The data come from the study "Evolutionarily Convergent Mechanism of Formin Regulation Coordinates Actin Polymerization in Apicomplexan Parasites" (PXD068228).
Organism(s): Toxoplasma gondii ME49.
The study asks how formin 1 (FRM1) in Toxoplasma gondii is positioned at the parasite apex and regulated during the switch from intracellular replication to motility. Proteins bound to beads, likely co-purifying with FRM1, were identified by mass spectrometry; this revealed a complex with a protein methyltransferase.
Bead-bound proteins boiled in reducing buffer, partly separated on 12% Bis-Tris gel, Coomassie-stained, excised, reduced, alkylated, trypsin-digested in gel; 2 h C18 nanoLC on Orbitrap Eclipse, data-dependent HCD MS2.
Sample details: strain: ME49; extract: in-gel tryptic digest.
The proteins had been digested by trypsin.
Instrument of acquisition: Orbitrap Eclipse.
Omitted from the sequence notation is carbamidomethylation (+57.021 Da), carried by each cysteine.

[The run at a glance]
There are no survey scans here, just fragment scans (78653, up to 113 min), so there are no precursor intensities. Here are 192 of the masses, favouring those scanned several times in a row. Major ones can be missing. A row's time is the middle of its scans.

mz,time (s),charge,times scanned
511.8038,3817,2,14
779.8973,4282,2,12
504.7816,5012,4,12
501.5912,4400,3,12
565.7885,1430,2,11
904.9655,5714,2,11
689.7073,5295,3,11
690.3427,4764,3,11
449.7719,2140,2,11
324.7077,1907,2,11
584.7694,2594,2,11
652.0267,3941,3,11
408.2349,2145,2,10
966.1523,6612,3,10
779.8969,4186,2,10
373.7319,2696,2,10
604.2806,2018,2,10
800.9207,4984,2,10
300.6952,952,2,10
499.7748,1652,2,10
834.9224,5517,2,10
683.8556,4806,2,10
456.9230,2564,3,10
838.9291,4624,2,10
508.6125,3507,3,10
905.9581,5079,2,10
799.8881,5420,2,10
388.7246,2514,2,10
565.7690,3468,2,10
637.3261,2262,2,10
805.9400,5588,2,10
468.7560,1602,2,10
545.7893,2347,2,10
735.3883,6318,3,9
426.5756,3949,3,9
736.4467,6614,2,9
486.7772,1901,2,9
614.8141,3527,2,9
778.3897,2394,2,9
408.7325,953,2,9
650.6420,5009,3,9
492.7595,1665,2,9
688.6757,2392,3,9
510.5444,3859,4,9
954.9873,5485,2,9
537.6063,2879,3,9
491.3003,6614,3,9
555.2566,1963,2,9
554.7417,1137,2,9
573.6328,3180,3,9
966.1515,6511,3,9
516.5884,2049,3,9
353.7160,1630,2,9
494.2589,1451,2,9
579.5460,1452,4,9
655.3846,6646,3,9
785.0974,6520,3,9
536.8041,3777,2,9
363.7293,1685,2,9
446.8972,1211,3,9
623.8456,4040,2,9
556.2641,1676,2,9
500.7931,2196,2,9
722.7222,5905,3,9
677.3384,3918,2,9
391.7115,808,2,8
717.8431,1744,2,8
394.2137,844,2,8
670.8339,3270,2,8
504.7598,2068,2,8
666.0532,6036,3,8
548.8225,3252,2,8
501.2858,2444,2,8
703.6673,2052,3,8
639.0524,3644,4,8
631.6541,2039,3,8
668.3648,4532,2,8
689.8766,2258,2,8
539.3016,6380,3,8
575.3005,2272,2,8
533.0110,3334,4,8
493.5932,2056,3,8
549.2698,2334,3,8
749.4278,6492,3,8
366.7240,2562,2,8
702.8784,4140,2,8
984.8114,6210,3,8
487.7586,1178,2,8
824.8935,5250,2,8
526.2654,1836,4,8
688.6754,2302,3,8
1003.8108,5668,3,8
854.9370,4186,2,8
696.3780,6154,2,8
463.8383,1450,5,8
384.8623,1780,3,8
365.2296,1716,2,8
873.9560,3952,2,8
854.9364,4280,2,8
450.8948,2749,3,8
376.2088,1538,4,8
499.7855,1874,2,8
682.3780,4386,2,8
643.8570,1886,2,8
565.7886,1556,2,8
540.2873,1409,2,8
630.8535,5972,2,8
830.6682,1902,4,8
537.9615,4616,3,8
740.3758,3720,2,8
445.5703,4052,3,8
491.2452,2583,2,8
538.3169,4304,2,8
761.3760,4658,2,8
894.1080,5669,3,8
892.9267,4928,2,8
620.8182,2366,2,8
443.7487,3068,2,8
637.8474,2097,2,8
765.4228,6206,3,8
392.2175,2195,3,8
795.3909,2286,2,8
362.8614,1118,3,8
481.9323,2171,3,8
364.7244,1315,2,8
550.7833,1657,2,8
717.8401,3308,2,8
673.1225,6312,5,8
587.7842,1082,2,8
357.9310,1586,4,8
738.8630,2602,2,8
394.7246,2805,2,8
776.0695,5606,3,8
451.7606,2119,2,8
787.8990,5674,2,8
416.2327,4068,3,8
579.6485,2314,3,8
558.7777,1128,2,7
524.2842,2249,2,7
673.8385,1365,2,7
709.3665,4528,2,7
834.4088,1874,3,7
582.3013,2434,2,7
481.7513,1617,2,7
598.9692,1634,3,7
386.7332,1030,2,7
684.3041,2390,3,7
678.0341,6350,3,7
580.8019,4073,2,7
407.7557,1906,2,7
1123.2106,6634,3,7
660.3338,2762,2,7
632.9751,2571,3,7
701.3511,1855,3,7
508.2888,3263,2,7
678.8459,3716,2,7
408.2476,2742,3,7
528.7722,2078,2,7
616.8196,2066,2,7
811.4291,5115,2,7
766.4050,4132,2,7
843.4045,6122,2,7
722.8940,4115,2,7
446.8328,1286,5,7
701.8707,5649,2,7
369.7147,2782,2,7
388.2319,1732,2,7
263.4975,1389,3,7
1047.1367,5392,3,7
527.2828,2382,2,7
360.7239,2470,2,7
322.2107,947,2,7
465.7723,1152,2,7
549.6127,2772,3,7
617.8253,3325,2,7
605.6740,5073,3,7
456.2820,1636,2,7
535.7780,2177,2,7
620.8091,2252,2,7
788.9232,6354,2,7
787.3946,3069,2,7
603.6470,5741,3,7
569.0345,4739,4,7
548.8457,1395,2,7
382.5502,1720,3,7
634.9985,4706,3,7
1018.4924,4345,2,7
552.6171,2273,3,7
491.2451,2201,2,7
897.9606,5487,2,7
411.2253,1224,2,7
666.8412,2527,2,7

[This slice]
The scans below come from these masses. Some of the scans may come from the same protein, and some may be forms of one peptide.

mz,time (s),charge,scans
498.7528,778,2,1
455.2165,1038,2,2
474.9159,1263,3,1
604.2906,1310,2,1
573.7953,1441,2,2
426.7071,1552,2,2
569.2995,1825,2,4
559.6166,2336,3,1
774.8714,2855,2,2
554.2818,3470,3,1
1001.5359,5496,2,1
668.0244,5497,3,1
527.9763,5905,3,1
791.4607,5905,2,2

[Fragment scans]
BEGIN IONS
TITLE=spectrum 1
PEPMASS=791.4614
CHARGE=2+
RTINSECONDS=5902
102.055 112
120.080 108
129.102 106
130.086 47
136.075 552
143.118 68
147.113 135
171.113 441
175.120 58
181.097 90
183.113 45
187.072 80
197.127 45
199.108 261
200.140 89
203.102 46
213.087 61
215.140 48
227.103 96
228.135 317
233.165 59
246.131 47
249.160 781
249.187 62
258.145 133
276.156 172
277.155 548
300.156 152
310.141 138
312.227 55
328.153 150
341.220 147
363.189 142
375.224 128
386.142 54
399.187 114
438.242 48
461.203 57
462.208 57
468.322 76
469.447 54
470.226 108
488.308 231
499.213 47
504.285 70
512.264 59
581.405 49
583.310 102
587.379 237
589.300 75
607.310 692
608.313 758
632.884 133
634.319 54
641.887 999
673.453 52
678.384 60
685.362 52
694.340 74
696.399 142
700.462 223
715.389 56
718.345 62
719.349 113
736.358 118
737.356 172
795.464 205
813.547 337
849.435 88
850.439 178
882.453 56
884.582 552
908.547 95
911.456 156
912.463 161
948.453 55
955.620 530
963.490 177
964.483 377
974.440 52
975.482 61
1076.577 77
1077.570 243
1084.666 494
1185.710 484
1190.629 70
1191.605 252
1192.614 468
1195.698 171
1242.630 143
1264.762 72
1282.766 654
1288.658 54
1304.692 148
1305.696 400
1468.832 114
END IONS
Call: LGEPTEAALLVLVEK, high
Protein: P-type Ca(2+) transporter (Q5IH90)
Assignments:
102.055,imm E
129.102,y1-H2O
130.086,y1-NH3
143.118,a2
147.113,y1
171.113,b2
258.145,y2-H2O
276.156,y2
300.156,b3
310.141,internal EPT-H2O
312.227,internal VLV
328.153,internal EPT
375.224,y3
399.187,internal PTEA
470.226,internal PTEAA
488.308,y4
583.310,internal PTEAAL
587.379,y5
632.884,y12-H2O(2+)
641.887,y12(2+)
700.462,y6
813.547,y7
882.453,b9
884.582,y8
955.620,y9
1084.666,y10
1185.710,y11
1264.762,y12-H2O
1282.766,y12
1468.832,y14

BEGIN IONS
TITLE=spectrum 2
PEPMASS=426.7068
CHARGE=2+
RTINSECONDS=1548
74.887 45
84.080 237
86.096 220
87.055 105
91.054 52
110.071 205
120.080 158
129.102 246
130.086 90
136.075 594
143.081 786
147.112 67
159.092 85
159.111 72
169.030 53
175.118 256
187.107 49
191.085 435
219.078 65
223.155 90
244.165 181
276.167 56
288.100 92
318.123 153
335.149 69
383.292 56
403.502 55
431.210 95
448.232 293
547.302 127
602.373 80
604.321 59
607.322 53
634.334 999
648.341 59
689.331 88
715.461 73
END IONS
Call: SMSVLCR, high
Protein: P-type Ca(2+) transporter (Q5IH90)
Assignments:
86.096,imm L/I
159.111,internal SV-CO
175.118,y1
187.107,internal SV
191.085,a2
219.078,b2
288.100,b3-H2O
318.123,y2-NH3
335.149,y2
431.210,y3-NH3
448.232,y3
547.302,y4
634.334,y5

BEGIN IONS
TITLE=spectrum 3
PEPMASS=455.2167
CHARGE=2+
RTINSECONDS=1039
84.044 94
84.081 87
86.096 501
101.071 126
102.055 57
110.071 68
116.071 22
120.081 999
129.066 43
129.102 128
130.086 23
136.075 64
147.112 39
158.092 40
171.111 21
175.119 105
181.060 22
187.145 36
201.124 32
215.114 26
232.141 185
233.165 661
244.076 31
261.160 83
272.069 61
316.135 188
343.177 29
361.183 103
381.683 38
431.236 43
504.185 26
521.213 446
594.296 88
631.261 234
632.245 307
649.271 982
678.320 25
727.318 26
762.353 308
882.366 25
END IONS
Call: FLQCEGR, high
Protein: P-type Ca(2+) transporter (Q5IH90)
Assignments:
84.044,imm E-H2O
86.096,imm L/I
101.071,imm Q
102.055,imm E
120.081,imm F
158.092,y1-NH3
175.119,y1
215.114,y2-NH3
232.141,y2
233.165,a2
261.160,b2
316.135,y5-H2O(2+)
343.177,y3-H2O
361.183,y3
381.683,y6(2+)
504.185,y4-NH3
521.213,y4
631.261,y5-H2O
632.245,y5-NH3
649.271,y5
762.353,y6

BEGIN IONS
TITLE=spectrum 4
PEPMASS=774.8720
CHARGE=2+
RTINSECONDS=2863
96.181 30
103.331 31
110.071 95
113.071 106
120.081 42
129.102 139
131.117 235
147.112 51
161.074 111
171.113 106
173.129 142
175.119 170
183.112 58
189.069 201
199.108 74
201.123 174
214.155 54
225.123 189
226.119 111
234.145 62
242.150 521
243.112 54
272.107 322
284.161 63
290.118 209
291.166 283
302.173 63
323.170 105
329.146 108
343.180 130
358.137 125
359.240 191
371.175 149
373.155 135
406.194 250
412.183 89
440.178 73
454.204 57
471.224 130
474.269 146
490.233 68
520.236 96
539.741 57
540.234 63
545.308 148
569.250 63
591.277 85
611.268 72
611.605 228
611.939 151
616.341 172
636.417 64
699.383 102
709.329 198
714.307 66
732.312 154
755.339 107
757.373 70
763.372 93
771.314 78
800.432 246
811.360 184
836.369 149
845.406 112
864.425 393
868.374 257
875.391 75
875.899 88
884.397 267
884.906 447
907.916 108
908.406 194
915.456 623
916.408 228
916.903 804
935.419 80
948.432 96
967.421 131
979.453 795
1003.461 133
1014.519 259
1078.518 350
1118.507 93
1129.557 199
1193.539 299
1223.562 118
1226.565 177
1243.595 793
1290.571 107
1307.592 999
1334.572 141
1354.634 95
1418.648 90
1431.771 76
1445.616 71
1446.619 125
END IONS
Call: IQNDVDTM[+15.9949]AADALR, high
Protein: P-type Ca(2+) transporter (Q5IH90)
Assignments:
175.119,y1
214.155,a2
225.123,b2-NH3
242.150,b2
290.118,internal M[+15.9949]AA
329.146,internal NDV
358.137,internal QND
359.240,y3
471.224,b4
474.269,y4
490.233,y9(2+)
545.308,y5
616.341,y6
699.383,y7-CH4SO
709.329,y13-H2O(2+)
763.372,y7
864.425,y8
915.456,y9-CH4SO
979.453,y9
1014.519,y10-CH4SO
1078.518,y10
1193.539,y11
1243.595,y12-CH4SO
1290.571,y12-NH3
1307.592,y12

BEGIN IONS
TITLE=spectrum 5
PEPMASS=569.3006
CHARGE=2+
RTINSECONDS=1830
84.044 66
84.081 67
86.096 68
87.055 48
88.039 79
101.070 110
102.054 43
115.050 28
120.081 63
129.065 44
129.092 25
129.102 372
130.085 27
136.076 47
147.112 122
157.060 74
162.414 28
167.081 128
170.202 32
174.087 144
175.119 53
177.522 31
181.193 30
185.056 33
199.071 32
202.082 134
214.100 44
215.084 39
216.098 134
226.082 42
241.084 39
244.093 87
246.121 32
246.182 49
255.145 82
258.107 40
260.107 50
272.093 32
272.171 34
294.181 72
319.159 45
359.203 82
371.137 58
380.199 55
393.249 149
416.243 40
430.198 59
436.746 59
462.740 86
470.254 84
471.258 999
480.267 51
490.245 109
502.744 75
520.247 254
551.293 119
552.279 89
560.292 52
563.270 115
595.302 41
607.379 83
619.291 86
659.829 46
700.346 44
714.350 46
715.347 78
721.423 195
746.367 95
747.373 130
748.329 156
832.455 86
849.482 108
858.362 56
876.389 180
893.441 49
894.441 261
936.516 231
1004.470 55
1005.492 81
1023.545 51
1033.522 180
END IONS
Call: NSSQNTLFVK, high
Protein: P-type Ca(2+) transporter (Q5IH90)
Assignments:
84.044,imm Q-NH3
84.081,imm K-NH3
86.096,imm L/I
87.055,a1
101.070,imm Q
120.081,imm F
129.102,y1-H2O
130.085,y1-NH3
147.112,y1
174.087,a2
185.056,b2-NH3
202.082,b2
246.182,y2
393.249,y3
416.243,y7-H2O(2+)
560.292,precursor-H2O(2+)
607.379,y5
721.423,y6
832.455,y7-NH3
849.482,y7
936.516,y8
1023.545,y9
Another precursor seems to contribute: QMQEALKQEEMSPR, charge 3, m/z 568.94; its peaks: y1 175.119, b2 260.107, y2 272.171, y3 359.203, y4 490.245, y6 748.329, y7 876.389

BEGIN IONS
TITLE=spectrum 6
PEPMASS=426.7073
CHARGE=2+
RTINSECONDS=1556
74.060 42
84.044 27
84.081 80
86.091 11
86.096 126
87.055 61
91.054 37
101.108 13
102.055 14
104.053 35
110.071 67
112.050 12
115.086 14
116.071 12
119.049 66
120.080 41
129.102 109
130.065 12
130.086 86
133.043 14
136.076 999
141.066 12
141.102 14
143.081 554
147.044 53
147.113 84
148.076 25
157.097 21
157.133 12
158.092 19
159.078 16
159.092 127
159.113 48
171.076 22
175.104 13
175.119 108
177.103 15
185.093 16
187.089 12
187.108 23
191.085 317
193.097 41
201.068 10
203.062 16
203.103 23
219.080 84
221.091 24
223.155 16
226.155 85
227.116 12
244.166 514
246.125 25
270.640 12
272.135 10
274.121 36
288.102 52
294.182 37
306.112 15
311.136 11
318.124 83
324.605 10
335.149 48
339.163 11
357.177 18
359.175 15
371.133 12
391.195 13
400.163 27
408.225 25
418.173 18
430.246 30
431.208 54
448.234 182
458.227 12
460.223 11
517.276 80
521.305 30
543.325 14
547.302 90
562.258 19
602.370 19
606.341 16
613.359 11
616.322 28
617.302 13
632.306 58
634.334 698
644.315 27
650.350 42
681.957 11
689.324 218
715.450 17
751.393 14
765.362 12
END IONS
The same precursor as scan 2 and at about the same time. Recurring here: that scan's b2, y1, y2, y3, y4 and y5.
Call: SMSVLCR, high
Protein: P-type Ca(2+) transporter (Q5IH90)
Assignments:
86.096,imm L/I
104.053,imm M
133.043,imm C(cam)
158.092,y1-NH3
175.119,y1
191.085,a2
201.068,b2-H2O
219.080,b2
288.102,b3-H2O
306.112,b3
318.124,y2-NH3
335.149,y2
431.208,y3-NH3
448.234,y3
460.223,internal SVLC
547.302,y4
616.322,y5-H2O
617.302,y5-NH3
634.334,y5
Another precursor seems to contribute: YGDSWPK, charge 2, m/z 426.70; its peaks: y1 147.113, b2 221.091, y2 244.166, y3 430.246, y4 517.276, y5 632.306, y6 689.324

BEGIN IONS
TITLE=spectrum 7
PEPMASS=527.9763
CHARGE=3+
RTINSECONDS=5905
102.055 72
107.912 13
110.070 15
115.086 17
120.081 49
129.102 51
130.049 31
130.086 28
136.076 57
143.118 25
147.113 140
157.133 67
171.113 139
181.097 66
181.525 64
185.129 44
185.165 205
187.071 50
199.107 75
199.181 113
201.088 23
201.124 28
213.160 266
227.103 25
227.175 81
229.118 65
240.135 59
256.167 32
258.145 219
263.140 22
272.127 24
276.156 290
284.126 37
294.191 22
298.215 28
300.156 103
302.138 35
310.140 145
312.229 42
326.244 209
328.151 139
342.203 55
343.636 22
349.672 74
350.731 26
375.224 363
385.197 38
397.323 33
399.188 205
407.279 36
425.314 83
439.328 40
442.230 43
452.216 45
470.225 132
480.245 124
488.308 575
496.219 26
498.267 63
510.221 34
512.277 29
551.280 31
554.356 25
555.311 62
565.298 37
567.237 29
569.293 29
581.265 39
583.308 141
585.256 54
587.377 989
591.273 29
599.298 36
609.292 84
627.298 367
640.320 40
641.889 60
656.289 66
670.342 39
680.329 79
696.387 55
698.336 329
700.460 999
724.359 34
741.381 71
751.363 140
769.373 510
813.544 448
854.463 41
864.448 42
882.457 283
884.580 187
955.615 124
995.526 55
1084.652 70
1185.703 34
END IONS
Same neutral mass as scan 1, at another charge and at about the same time. Shared peaks include that scan's y5, y6, y7, y8, y9, y10, y11 and y12(2+).
Call: LGEPTEAALLVLVEK, high
Protein: P-type Ca(2+) transporter (Q5IH90)
Assignments:
102.055,imm E
129.102,y1-H2O
130.086,y1-NH3
143.118,a2
147.113,y1
157.133,internal AL-CO
171.113,b2
181.097,internal PT-H2O
185.129,internal AL
185.165,internal LV-CO
187.071,internal GE
199.107,internal PT
199.181,internal LL-CO
201.088,internal EA
201.124,internal VE-CO
213.160,internal LV
227.103,internal EP
227.175,internal LL
229.118,internal VE
256.167,internal AAL
258.145,y2-H2O
276.156,y2
284.126,internal GEP
294.191,y5(2+)
298.215,internal ALL
300.156,b3
310.140,internal EPT-H2O
312.229,internal VLV
326.244,internal LLV
328.151,internal EPT
342.203,internal LVE
350.731,y6(2+)
375.224,y3
399.188,internal PTEA
407.279,y7(2+)
425.314,internal LVLV
439.328,internal LLVL
470.225,internal PTEAA
480.245,b5-H2O
488.308,y4
583.308,internal PTEAAL
587.377,y5
609.292,b6-H2O
627.298,b6
641.889,y12(2+)
670.342,a7
680.329,b7-H2O
698.336,b7
700.460,y6
741.381,a8
751.363,b8-H2O
769.373,b8
813.544,y7
854.463,a9
864.448,b9-H2O
882.457,b9
884.580,y8
955.615,y9
1084.652,y10
1185.703,y11

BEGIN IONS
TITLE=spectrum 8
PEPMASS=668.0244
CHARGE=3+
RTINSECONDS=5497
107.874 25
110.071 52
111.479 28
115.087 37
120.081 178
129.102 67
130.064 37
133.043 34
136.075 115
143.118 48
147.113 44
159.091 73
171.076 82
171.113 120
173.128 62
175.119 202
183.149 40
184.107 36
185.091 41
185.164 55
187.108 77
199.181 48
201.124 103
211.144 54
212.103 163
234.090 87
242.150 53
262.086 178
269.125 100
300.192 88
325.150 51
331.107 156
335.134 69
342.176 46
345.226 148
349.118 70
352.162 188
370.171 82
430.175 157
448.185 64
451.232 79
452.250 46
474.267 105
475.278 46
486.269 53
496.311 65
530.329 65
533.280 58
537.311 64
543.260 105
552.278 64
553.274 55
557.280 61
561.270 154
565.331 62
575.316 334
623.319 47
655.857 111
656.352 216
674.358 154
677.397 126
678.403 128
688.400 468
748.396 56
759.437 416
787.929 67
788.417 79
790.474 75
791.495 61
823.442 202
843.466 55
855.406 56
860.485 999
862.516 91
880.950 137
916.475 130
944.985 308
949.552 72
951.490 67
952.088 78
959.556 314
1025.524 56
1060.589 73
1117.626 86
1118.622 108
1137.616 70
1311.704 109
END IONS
Call: CTSVLLPNGTVTALTEGIR, high
Protein: P-type Ca(2+) transporter (Q5IH90)
Assignments:
133.043,a1
143.118,internal GI-CO
171.113,internal GI
173.128,internal TV-CO
175.119,y1
183.149,internal LP-CO
184.107,internal PN-CO
187.108,internal SV
201.124,internal TV
211.144,internal LP
212.103,internal PN
234.090,a2
262.086,b2
269.125,internal PNG
300.192,internal SVL
331.107,b3-H2O
345.226,y3
349.118,b3
370.171,internal PNGT
430.175,b4-H2O
448.185,b4
474.267,y4
533.280,a5
543.260,b5-H2O
561.270,b5
575.316,y5
655.857,y13-H2O(2+)
674.358,b6
688.400,y6
759.437,y7
843.466,y8-NH3
860.485,y8
959.556,y9
1117.626,y11
1118.622,y11 isotope
1311.704,y13-NH3

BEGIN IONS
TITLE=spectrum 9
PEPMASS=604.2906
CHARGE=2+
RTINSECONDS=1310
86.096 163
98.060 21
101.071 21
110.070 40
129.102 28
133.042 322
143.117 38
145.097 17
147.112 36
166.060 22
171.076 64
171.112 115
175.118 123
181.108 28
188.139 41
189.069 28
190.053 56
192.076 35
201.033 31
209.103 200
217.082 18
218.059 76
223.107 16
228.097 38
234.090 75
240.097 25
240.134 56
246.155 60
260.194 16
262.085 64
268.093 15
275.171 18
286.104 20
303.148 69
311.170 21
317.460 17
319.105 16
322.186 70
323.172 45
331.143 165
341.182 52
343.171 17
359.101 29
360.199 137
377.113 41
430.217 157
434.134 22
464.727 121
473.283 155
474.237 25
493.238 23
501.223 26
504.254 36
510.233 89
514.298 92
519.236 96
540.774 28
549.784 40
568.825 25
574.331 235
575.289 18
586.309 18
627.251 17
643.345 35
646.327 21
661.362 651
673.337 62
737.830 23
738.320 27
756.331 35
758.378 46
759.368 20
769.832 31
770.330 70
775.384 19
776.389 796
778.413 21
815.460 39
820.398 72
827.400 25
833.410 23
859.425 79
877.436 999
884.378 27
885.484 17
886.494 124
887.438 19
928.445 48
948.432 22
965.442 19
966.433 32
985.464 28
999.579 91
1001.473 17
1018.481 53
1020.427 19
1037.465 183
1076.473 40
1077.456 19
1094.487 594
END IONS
Call: LGCTDSTLNAR, high
Protein: P-type Ca(2+) transporter (Q5IH90)
Assignments:
86.096,imm L/I
133.042,imm C(cam)
143.117,a2
171.112,b2
175.118,y1
217.082,internal TD
218.059,internal GC
234.090,internal CT-CO
246.155,y2
262.085,internal CT
303.148,a3
319.105,internal GCT
331.143,b3
343.171,y3-NH3
359.101,internal CTD-H2O
360.199,y3
377.113,internal CTD
430.217,y8-H2O(2+)
434.134,internal GCTD
473.283,y4
510.233,y9-H2O(2+)
519.236,y9(2+)
574.331,y5
643.345,y6-H2O
661.362,y6
758.378,y7-H2O
759.368,y7-NH3
776.389,y7
859.425,y8-H2O
877.436,y8
1037.465,y9
1076.473,y10-H2O
1077.456,y10-NH3
1094.487,y10

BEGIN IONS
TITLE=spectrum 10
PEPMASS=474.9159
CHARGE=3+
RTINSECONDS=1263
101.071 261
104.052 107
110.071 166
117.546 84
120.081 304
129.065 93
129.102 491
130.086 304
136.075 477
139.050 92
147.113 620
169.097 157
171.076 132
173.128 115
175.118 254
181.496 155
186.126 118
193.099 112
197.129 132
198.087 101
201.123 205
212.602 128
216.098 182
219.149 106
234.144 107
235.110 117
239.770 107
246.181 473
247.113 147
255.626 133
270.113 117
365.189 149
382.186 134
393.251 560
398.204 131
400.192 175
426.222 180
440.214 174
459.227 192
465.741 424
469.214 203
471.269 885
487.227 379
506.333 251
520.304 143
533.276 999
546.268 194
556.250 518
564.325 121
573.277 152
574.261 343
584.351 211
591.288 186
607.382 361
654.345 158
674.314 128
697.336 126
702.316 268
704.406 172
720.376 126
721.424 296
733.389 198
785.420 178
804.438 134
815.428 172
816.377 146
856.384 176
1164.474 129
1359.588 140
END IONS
Compared with scan 5, this peptide measures about 285.14 Da heavier. Recurring here: scan 5's y1, y2, y3, y5 and y6. Shifted by that mass: scan 5's b2 to 487.227 (b4 here).
Call: ERNSSQNTLFVK, high
Protein: P-type Ca(2+) transporter (Q5IH90)
Assignments:
101.071,imm Q
120.081,imm F
129.102,y1-H2O
130.086,y1-NH3
147.113,y1
197.129,y3(2+)
235.110,b4-H2O(2+)
246.181,y2
382.186,b3-H2O
393.251,y3
400.192,b3
469.214,b4-H2O
487.227,b4
506.333,y4
556.250,b5-H2O
574.261,b5
607.382,y5
702.316,b6
721.424,y6

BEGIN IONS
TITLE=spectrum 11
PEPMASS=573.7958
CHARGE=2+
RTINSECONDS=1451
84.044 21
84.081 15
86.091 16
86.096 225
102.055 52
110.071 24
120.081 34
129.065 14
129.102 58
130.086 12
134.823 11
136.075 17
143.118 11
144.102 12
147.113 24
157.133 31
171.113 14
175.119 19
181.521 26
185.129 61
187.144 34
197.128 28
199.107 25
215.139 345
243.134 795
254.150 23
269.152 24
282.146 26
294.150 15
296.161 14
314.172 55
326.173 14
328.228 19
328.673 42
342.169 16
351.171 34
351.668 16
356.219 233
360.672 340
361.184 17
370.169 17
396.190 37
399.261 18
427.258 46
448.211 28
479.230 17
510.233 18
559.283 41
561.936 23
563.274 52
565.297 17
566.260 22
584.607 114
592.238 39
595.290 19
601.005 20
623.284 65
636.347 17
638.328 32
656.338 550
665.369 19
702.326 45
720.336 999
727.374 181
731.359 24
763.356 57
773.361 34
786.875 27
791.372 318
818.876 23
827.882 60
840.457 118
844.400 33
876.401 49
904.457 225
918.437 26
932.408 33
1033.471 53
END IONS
Call: LEIAPGSQGM[+15.9949]K, high
Protein: P-type Ca(2+) transporter (Q5IH90)
Assignments:
84.044,imm E-H2O
84.081,imm K-NH3
86.096,imm L/I
102.055,imm E
129.102,y1-H2O
130.086,y1-NH3
147.113,y1
157.133,internal IA-CO
185.129,internal IA
215.139,a2
243.134,b2
294.150,y2
296.161,internal EIA-H2O
314.172,internal EIA
328.228,a3
328.673,y7-CH4SO(2+)
351.171,y3
351.668,y7-H2O(2+)
356.219,b3
360.672,y7(2+)
396.190,y8(2+)
399.261,a4
427.258,b4
479.230,y4
559.283,y6-CH4SO
566.260,y5
623.284,y6
656.338,y7-CH4SO
702.326,y7-H2O
720.336,y7
727.374,y8-CH4SO
773.361,y8-H2O
791.372,y8
840.457,y9-CH4SO
904.457,y9

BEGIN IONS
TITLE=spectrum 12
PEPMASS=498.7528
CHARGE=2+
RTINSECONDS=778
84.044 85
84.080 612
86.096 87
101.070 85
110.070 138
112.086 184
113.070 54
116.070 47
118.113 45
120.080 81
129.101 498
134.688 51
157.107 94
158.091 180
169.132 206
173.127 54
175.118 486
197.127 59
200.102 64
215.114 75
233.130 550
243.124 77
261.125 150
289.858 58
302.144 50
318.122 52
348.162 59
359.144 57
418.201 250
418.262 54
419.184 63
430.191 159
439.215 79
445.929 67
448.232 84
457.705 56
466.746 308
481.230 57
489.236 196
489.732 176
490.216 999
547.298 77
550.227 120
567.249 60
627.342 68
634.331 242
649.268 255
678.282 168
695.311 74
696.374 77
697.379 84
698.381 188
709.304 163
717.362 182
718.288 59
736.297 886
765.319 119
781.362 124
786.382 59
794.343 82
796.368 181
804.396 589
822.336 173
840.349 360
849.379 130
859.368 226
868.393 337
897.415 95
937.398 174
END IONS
Compared with scan 6, this peptide measures about 144.09 Da heavier. The peaks in common include that scan's y1, y3, y4 and y5.
Call: KSM[+15.9949]SVLCR, fairly high
Protein: P-type Ca(2+) transporter (Q5IH90)
Assignments:
84.080,imm K-NH3
86.096,imm L/I
112.086,imm R-NH3
157.107,y1-H2O
158.091,y1-NH3
175.118,y1
318.122,y2-NH3
448.232,y3
466.746,precursor-CH4SO(2+)
547.298,y4
634.331,y5
717.362,y6-CH4SO
781.362,y6
804.396,y7-CH4SO
868.393,y7

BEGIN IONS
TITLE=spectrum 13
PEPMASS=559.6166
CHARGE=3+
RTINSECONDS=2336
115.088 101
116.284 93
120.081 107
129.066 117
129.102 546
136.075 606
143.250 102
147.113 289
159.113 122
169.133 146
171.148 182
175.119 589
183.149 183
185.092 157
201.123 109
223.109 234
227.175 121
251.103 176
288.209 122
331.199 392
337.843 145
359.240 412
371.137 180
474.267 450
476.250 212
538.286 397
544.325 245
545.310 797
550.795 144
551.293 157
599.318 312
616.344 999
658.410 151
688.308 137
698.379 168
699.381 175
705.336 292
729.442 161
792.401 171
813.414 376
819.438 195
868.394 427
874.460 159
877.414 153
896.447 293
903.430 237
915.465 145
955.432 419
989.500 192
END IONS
Compared with scan 4, this peptide measures about 128.10 Da heavier. The peaks in common include scan 4's y1, y3, y4, y5 and y6. Moved by the same mass: scan 4's b4 to 599.318 (b5 here).
Call: KIQNDVDTM[+15.9949]AADALR, high
Protein: P-type Ca(2+) transporter (Q5IH90)
Assignments:
175.119,y1
359.240,y3
474.267,y4
538.286,precursor-CH4SO(3+)
545.310,y5
599.318,b5
616.344,y6
698.379,b6
699.381,y7-CH4SO
813.414,b7
896.447,b8-H2O

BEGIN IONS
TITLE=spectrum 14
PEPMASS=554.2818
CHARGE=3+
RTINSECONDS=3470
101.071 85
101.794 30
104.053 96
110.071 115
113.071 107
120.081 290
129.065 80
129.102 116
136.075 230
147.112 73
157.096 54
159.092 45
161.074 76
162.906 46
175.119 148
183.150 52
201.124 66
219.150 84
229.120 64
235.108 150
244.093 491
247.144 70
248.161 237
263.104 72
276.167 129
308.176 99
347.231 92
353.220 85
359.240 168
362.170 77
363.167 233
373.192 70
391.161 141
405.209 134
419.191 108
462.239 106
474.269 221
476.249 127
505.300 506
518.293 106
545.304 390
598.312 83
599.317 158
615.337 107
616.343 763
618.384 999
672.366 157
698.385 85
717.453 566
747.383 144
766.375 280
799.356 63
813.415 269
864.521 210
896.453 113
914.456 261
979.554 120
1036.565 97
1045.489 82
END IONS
Compared with scan 13, this peptide measures about 16.00 Da lighter. Shared peaks include scan 13's b5, b6, b7, y1, y3, y4, y5 and y6.
Call: KIQNDVDTMAADALR, high
Protein: P-type Ca(2+) transporter (Q5IH90)
Assignments:
101.071,imm Q
104.053,imm M
175.119,y1
353.220,b3-NH3
359.240,y3
474.269,y4
545.304,y5
599.317,b5
616.343,y6
698.385,b6
747.383,y7
813.415,b7
896.453,b8-H2O
914.456,b8
1045.489,b9
Another precursor seems to contribute: AGDFVLGTVTK, charge 2, m/z 554.31; its peaks: b2 129.065, y1 147.112, b3 244.093, y2 248.161, y3 347.231, b4 391.161, y5 505.300, y6 618.384, y7 717.453, y8 864.521, y9 979.554, y10 1036.565

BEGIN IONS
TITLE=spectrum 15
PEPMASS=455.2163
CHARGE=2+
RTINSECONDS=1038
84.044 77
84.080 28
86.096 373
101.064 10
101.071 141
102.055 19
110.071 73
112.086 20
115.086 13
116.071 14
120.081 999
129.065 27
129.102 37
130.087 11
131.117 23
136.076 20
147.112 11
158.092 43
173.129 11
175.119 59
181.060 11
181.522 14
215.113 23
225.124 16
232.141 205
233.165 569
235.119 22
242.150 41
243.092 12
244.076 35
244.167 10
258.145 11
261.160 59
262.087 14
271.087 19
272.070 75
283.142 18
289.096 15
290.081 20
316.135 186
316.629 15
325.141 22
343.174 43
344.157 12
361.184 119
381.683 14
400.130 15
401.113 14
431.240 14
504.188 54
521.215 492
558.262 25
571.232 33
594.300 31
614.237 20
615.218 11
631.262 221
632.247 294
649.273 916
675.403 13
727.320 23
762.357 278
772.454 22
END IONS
Same precursor as scan 3 and at about the same time. The peaks in common include scan 3's b2, y1, y2, y3, y4, y5, y6 and y6(2+).
Call: FLQCEGR, high
Protein: P-type Ca(2+) transporter (Q5IH90)
Assignments:
84.044,imm E-H2O
86.096,imm L/I
101.071,imm Q
102.055,imm E
112.086,imm R-NH3
120.081,imm F
158.092,y1-NH3
175.119,y1
215.113,y2-NH3
232.141,y2
233.165,a2
242.150,internal LQ
261.160,b2
262.087,internal CE-CO
272.070,internal CE-H2O
289.096,internal QC
290.081,internal CE
316.135,y5-H2O(2+)
316.629,y5-NH3(2+)
325.141,y5(2+)
343.174,y3-H2O
344.157,y3-NH3
361.184,y3
381.683,y6(2+)
504.188,y4-NH3
521.215,y4
631.262,y5-H2O
632.247,y5-NH3
649.273,y5
762.357,y6

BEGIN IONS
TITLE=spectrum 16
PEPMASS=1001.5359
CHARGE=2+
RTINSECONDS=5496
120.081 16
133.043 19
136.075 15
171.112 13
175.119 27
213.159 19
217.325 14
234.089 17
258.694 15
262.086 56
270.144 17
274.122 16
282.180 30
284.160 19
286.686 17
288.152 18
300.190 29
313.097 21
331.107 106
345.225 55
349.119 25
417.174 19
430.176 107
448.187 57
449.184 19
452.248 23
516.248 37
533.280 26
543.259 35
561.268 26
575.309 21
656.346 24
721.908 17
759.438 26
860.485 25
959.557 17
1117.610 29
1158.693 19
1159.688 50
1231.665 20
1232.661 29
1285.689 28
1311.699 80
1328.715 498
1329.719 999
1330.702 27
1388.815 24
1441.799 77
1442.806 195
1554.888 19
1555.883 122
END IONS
The same neutral mass as scan 8, in a different charge state and at about the same time. The peaks in common include scan 8's b5, y1, y3, y5, y7, y8, y9 and y11.
Call: CTSVLLPNGTVTALTEGIR, high
Protein: P-type Ca(2+) transporter (Q5IH90)
Assignments:
133.043,a1
171.112,internal GI
175.119,y1
213.159,internal VL
234.089,a2
262.086,b2
282.180,internal SVL-H2O
300.190,internal SVL
331.107,b3-H2O
345.225,y3
349.119,b3
430.176,b4-H2O
448.187,b4
543.259,b5-H2O
561.268,b5
575.309,y5
656.346,b6-H2O
759.438,y7
860.485,y8
959.557,y9
1117.610,y11
1231.665,y12
1232.661,y12 isotope
1311.699,y13-NH3
1328.715,y13
1441.799,y14
1554.888,y15

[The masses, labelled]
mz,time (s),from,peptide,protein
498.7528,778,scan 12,KSM[+15.9949]SVLCR,P-type Ca(2+) transporter (Q5IH90)
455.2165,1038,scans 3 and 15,FLQCEGR,P-type Ca(2+) transporter (Q5IH90)
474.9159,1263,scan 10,ERNSSQNTLFVK,P-type Ca(2+) transporter (Q5IH90)
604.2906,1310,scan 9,LGCTDSTLNAR,P-type Ca(2+) transporter (Q5IH90)
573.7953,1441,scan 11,LEIAPGSQGM[+15.9949]K,P-type Ca(2+) transporter (Q5IH90)
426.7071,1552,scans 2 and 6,SMSVLCR,P-type Ca(2+) transporter (Q5IH90)
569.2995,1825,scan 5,NSSQNTLFVK,P-type Ca(2+) transporter (Q5IH90)
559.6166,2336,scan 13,KIQNDVDTM[+15.9949]AADALR,P-type Ca(2+) transporter (Q5IH90)
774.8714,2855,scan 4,IQNDVDTM[+15.9949]AADALR,P-type Ca(2+) transporter (Q5IH90)
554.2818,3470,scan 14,KIQNDVDTMAADALR,P-type Ca(2+) transporter (Q5IH90)
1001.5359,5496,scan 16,CTSVLLPNGTVTALTEGIR,P-type Ca(2+) transporter (Q5IH90)
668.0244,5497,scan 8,CTSVLLPNGTVTALTEGIR,P-type Ca(2+) transporter (Q5IH90)
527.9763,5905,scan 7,LGEPTEAALLVLVEK,P-type Ca(2+) transporter (Q5IH90)
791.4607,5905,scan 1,LGEPTEAALLVLVEK,P-type Ca(2+) transporter (Q5IH90)

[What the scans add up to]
- Scans 1, 2, 3, 4, 5, 6, 7, 8, 9, 10, 11, 12, 13, 14, 15 and 16: 11 peptides of P-type Ca(2+) transporter (Q5IH90). These scans cover residues 473-483, 487-519, 548-567, 577-595 and 597-611 of its 1093 residues.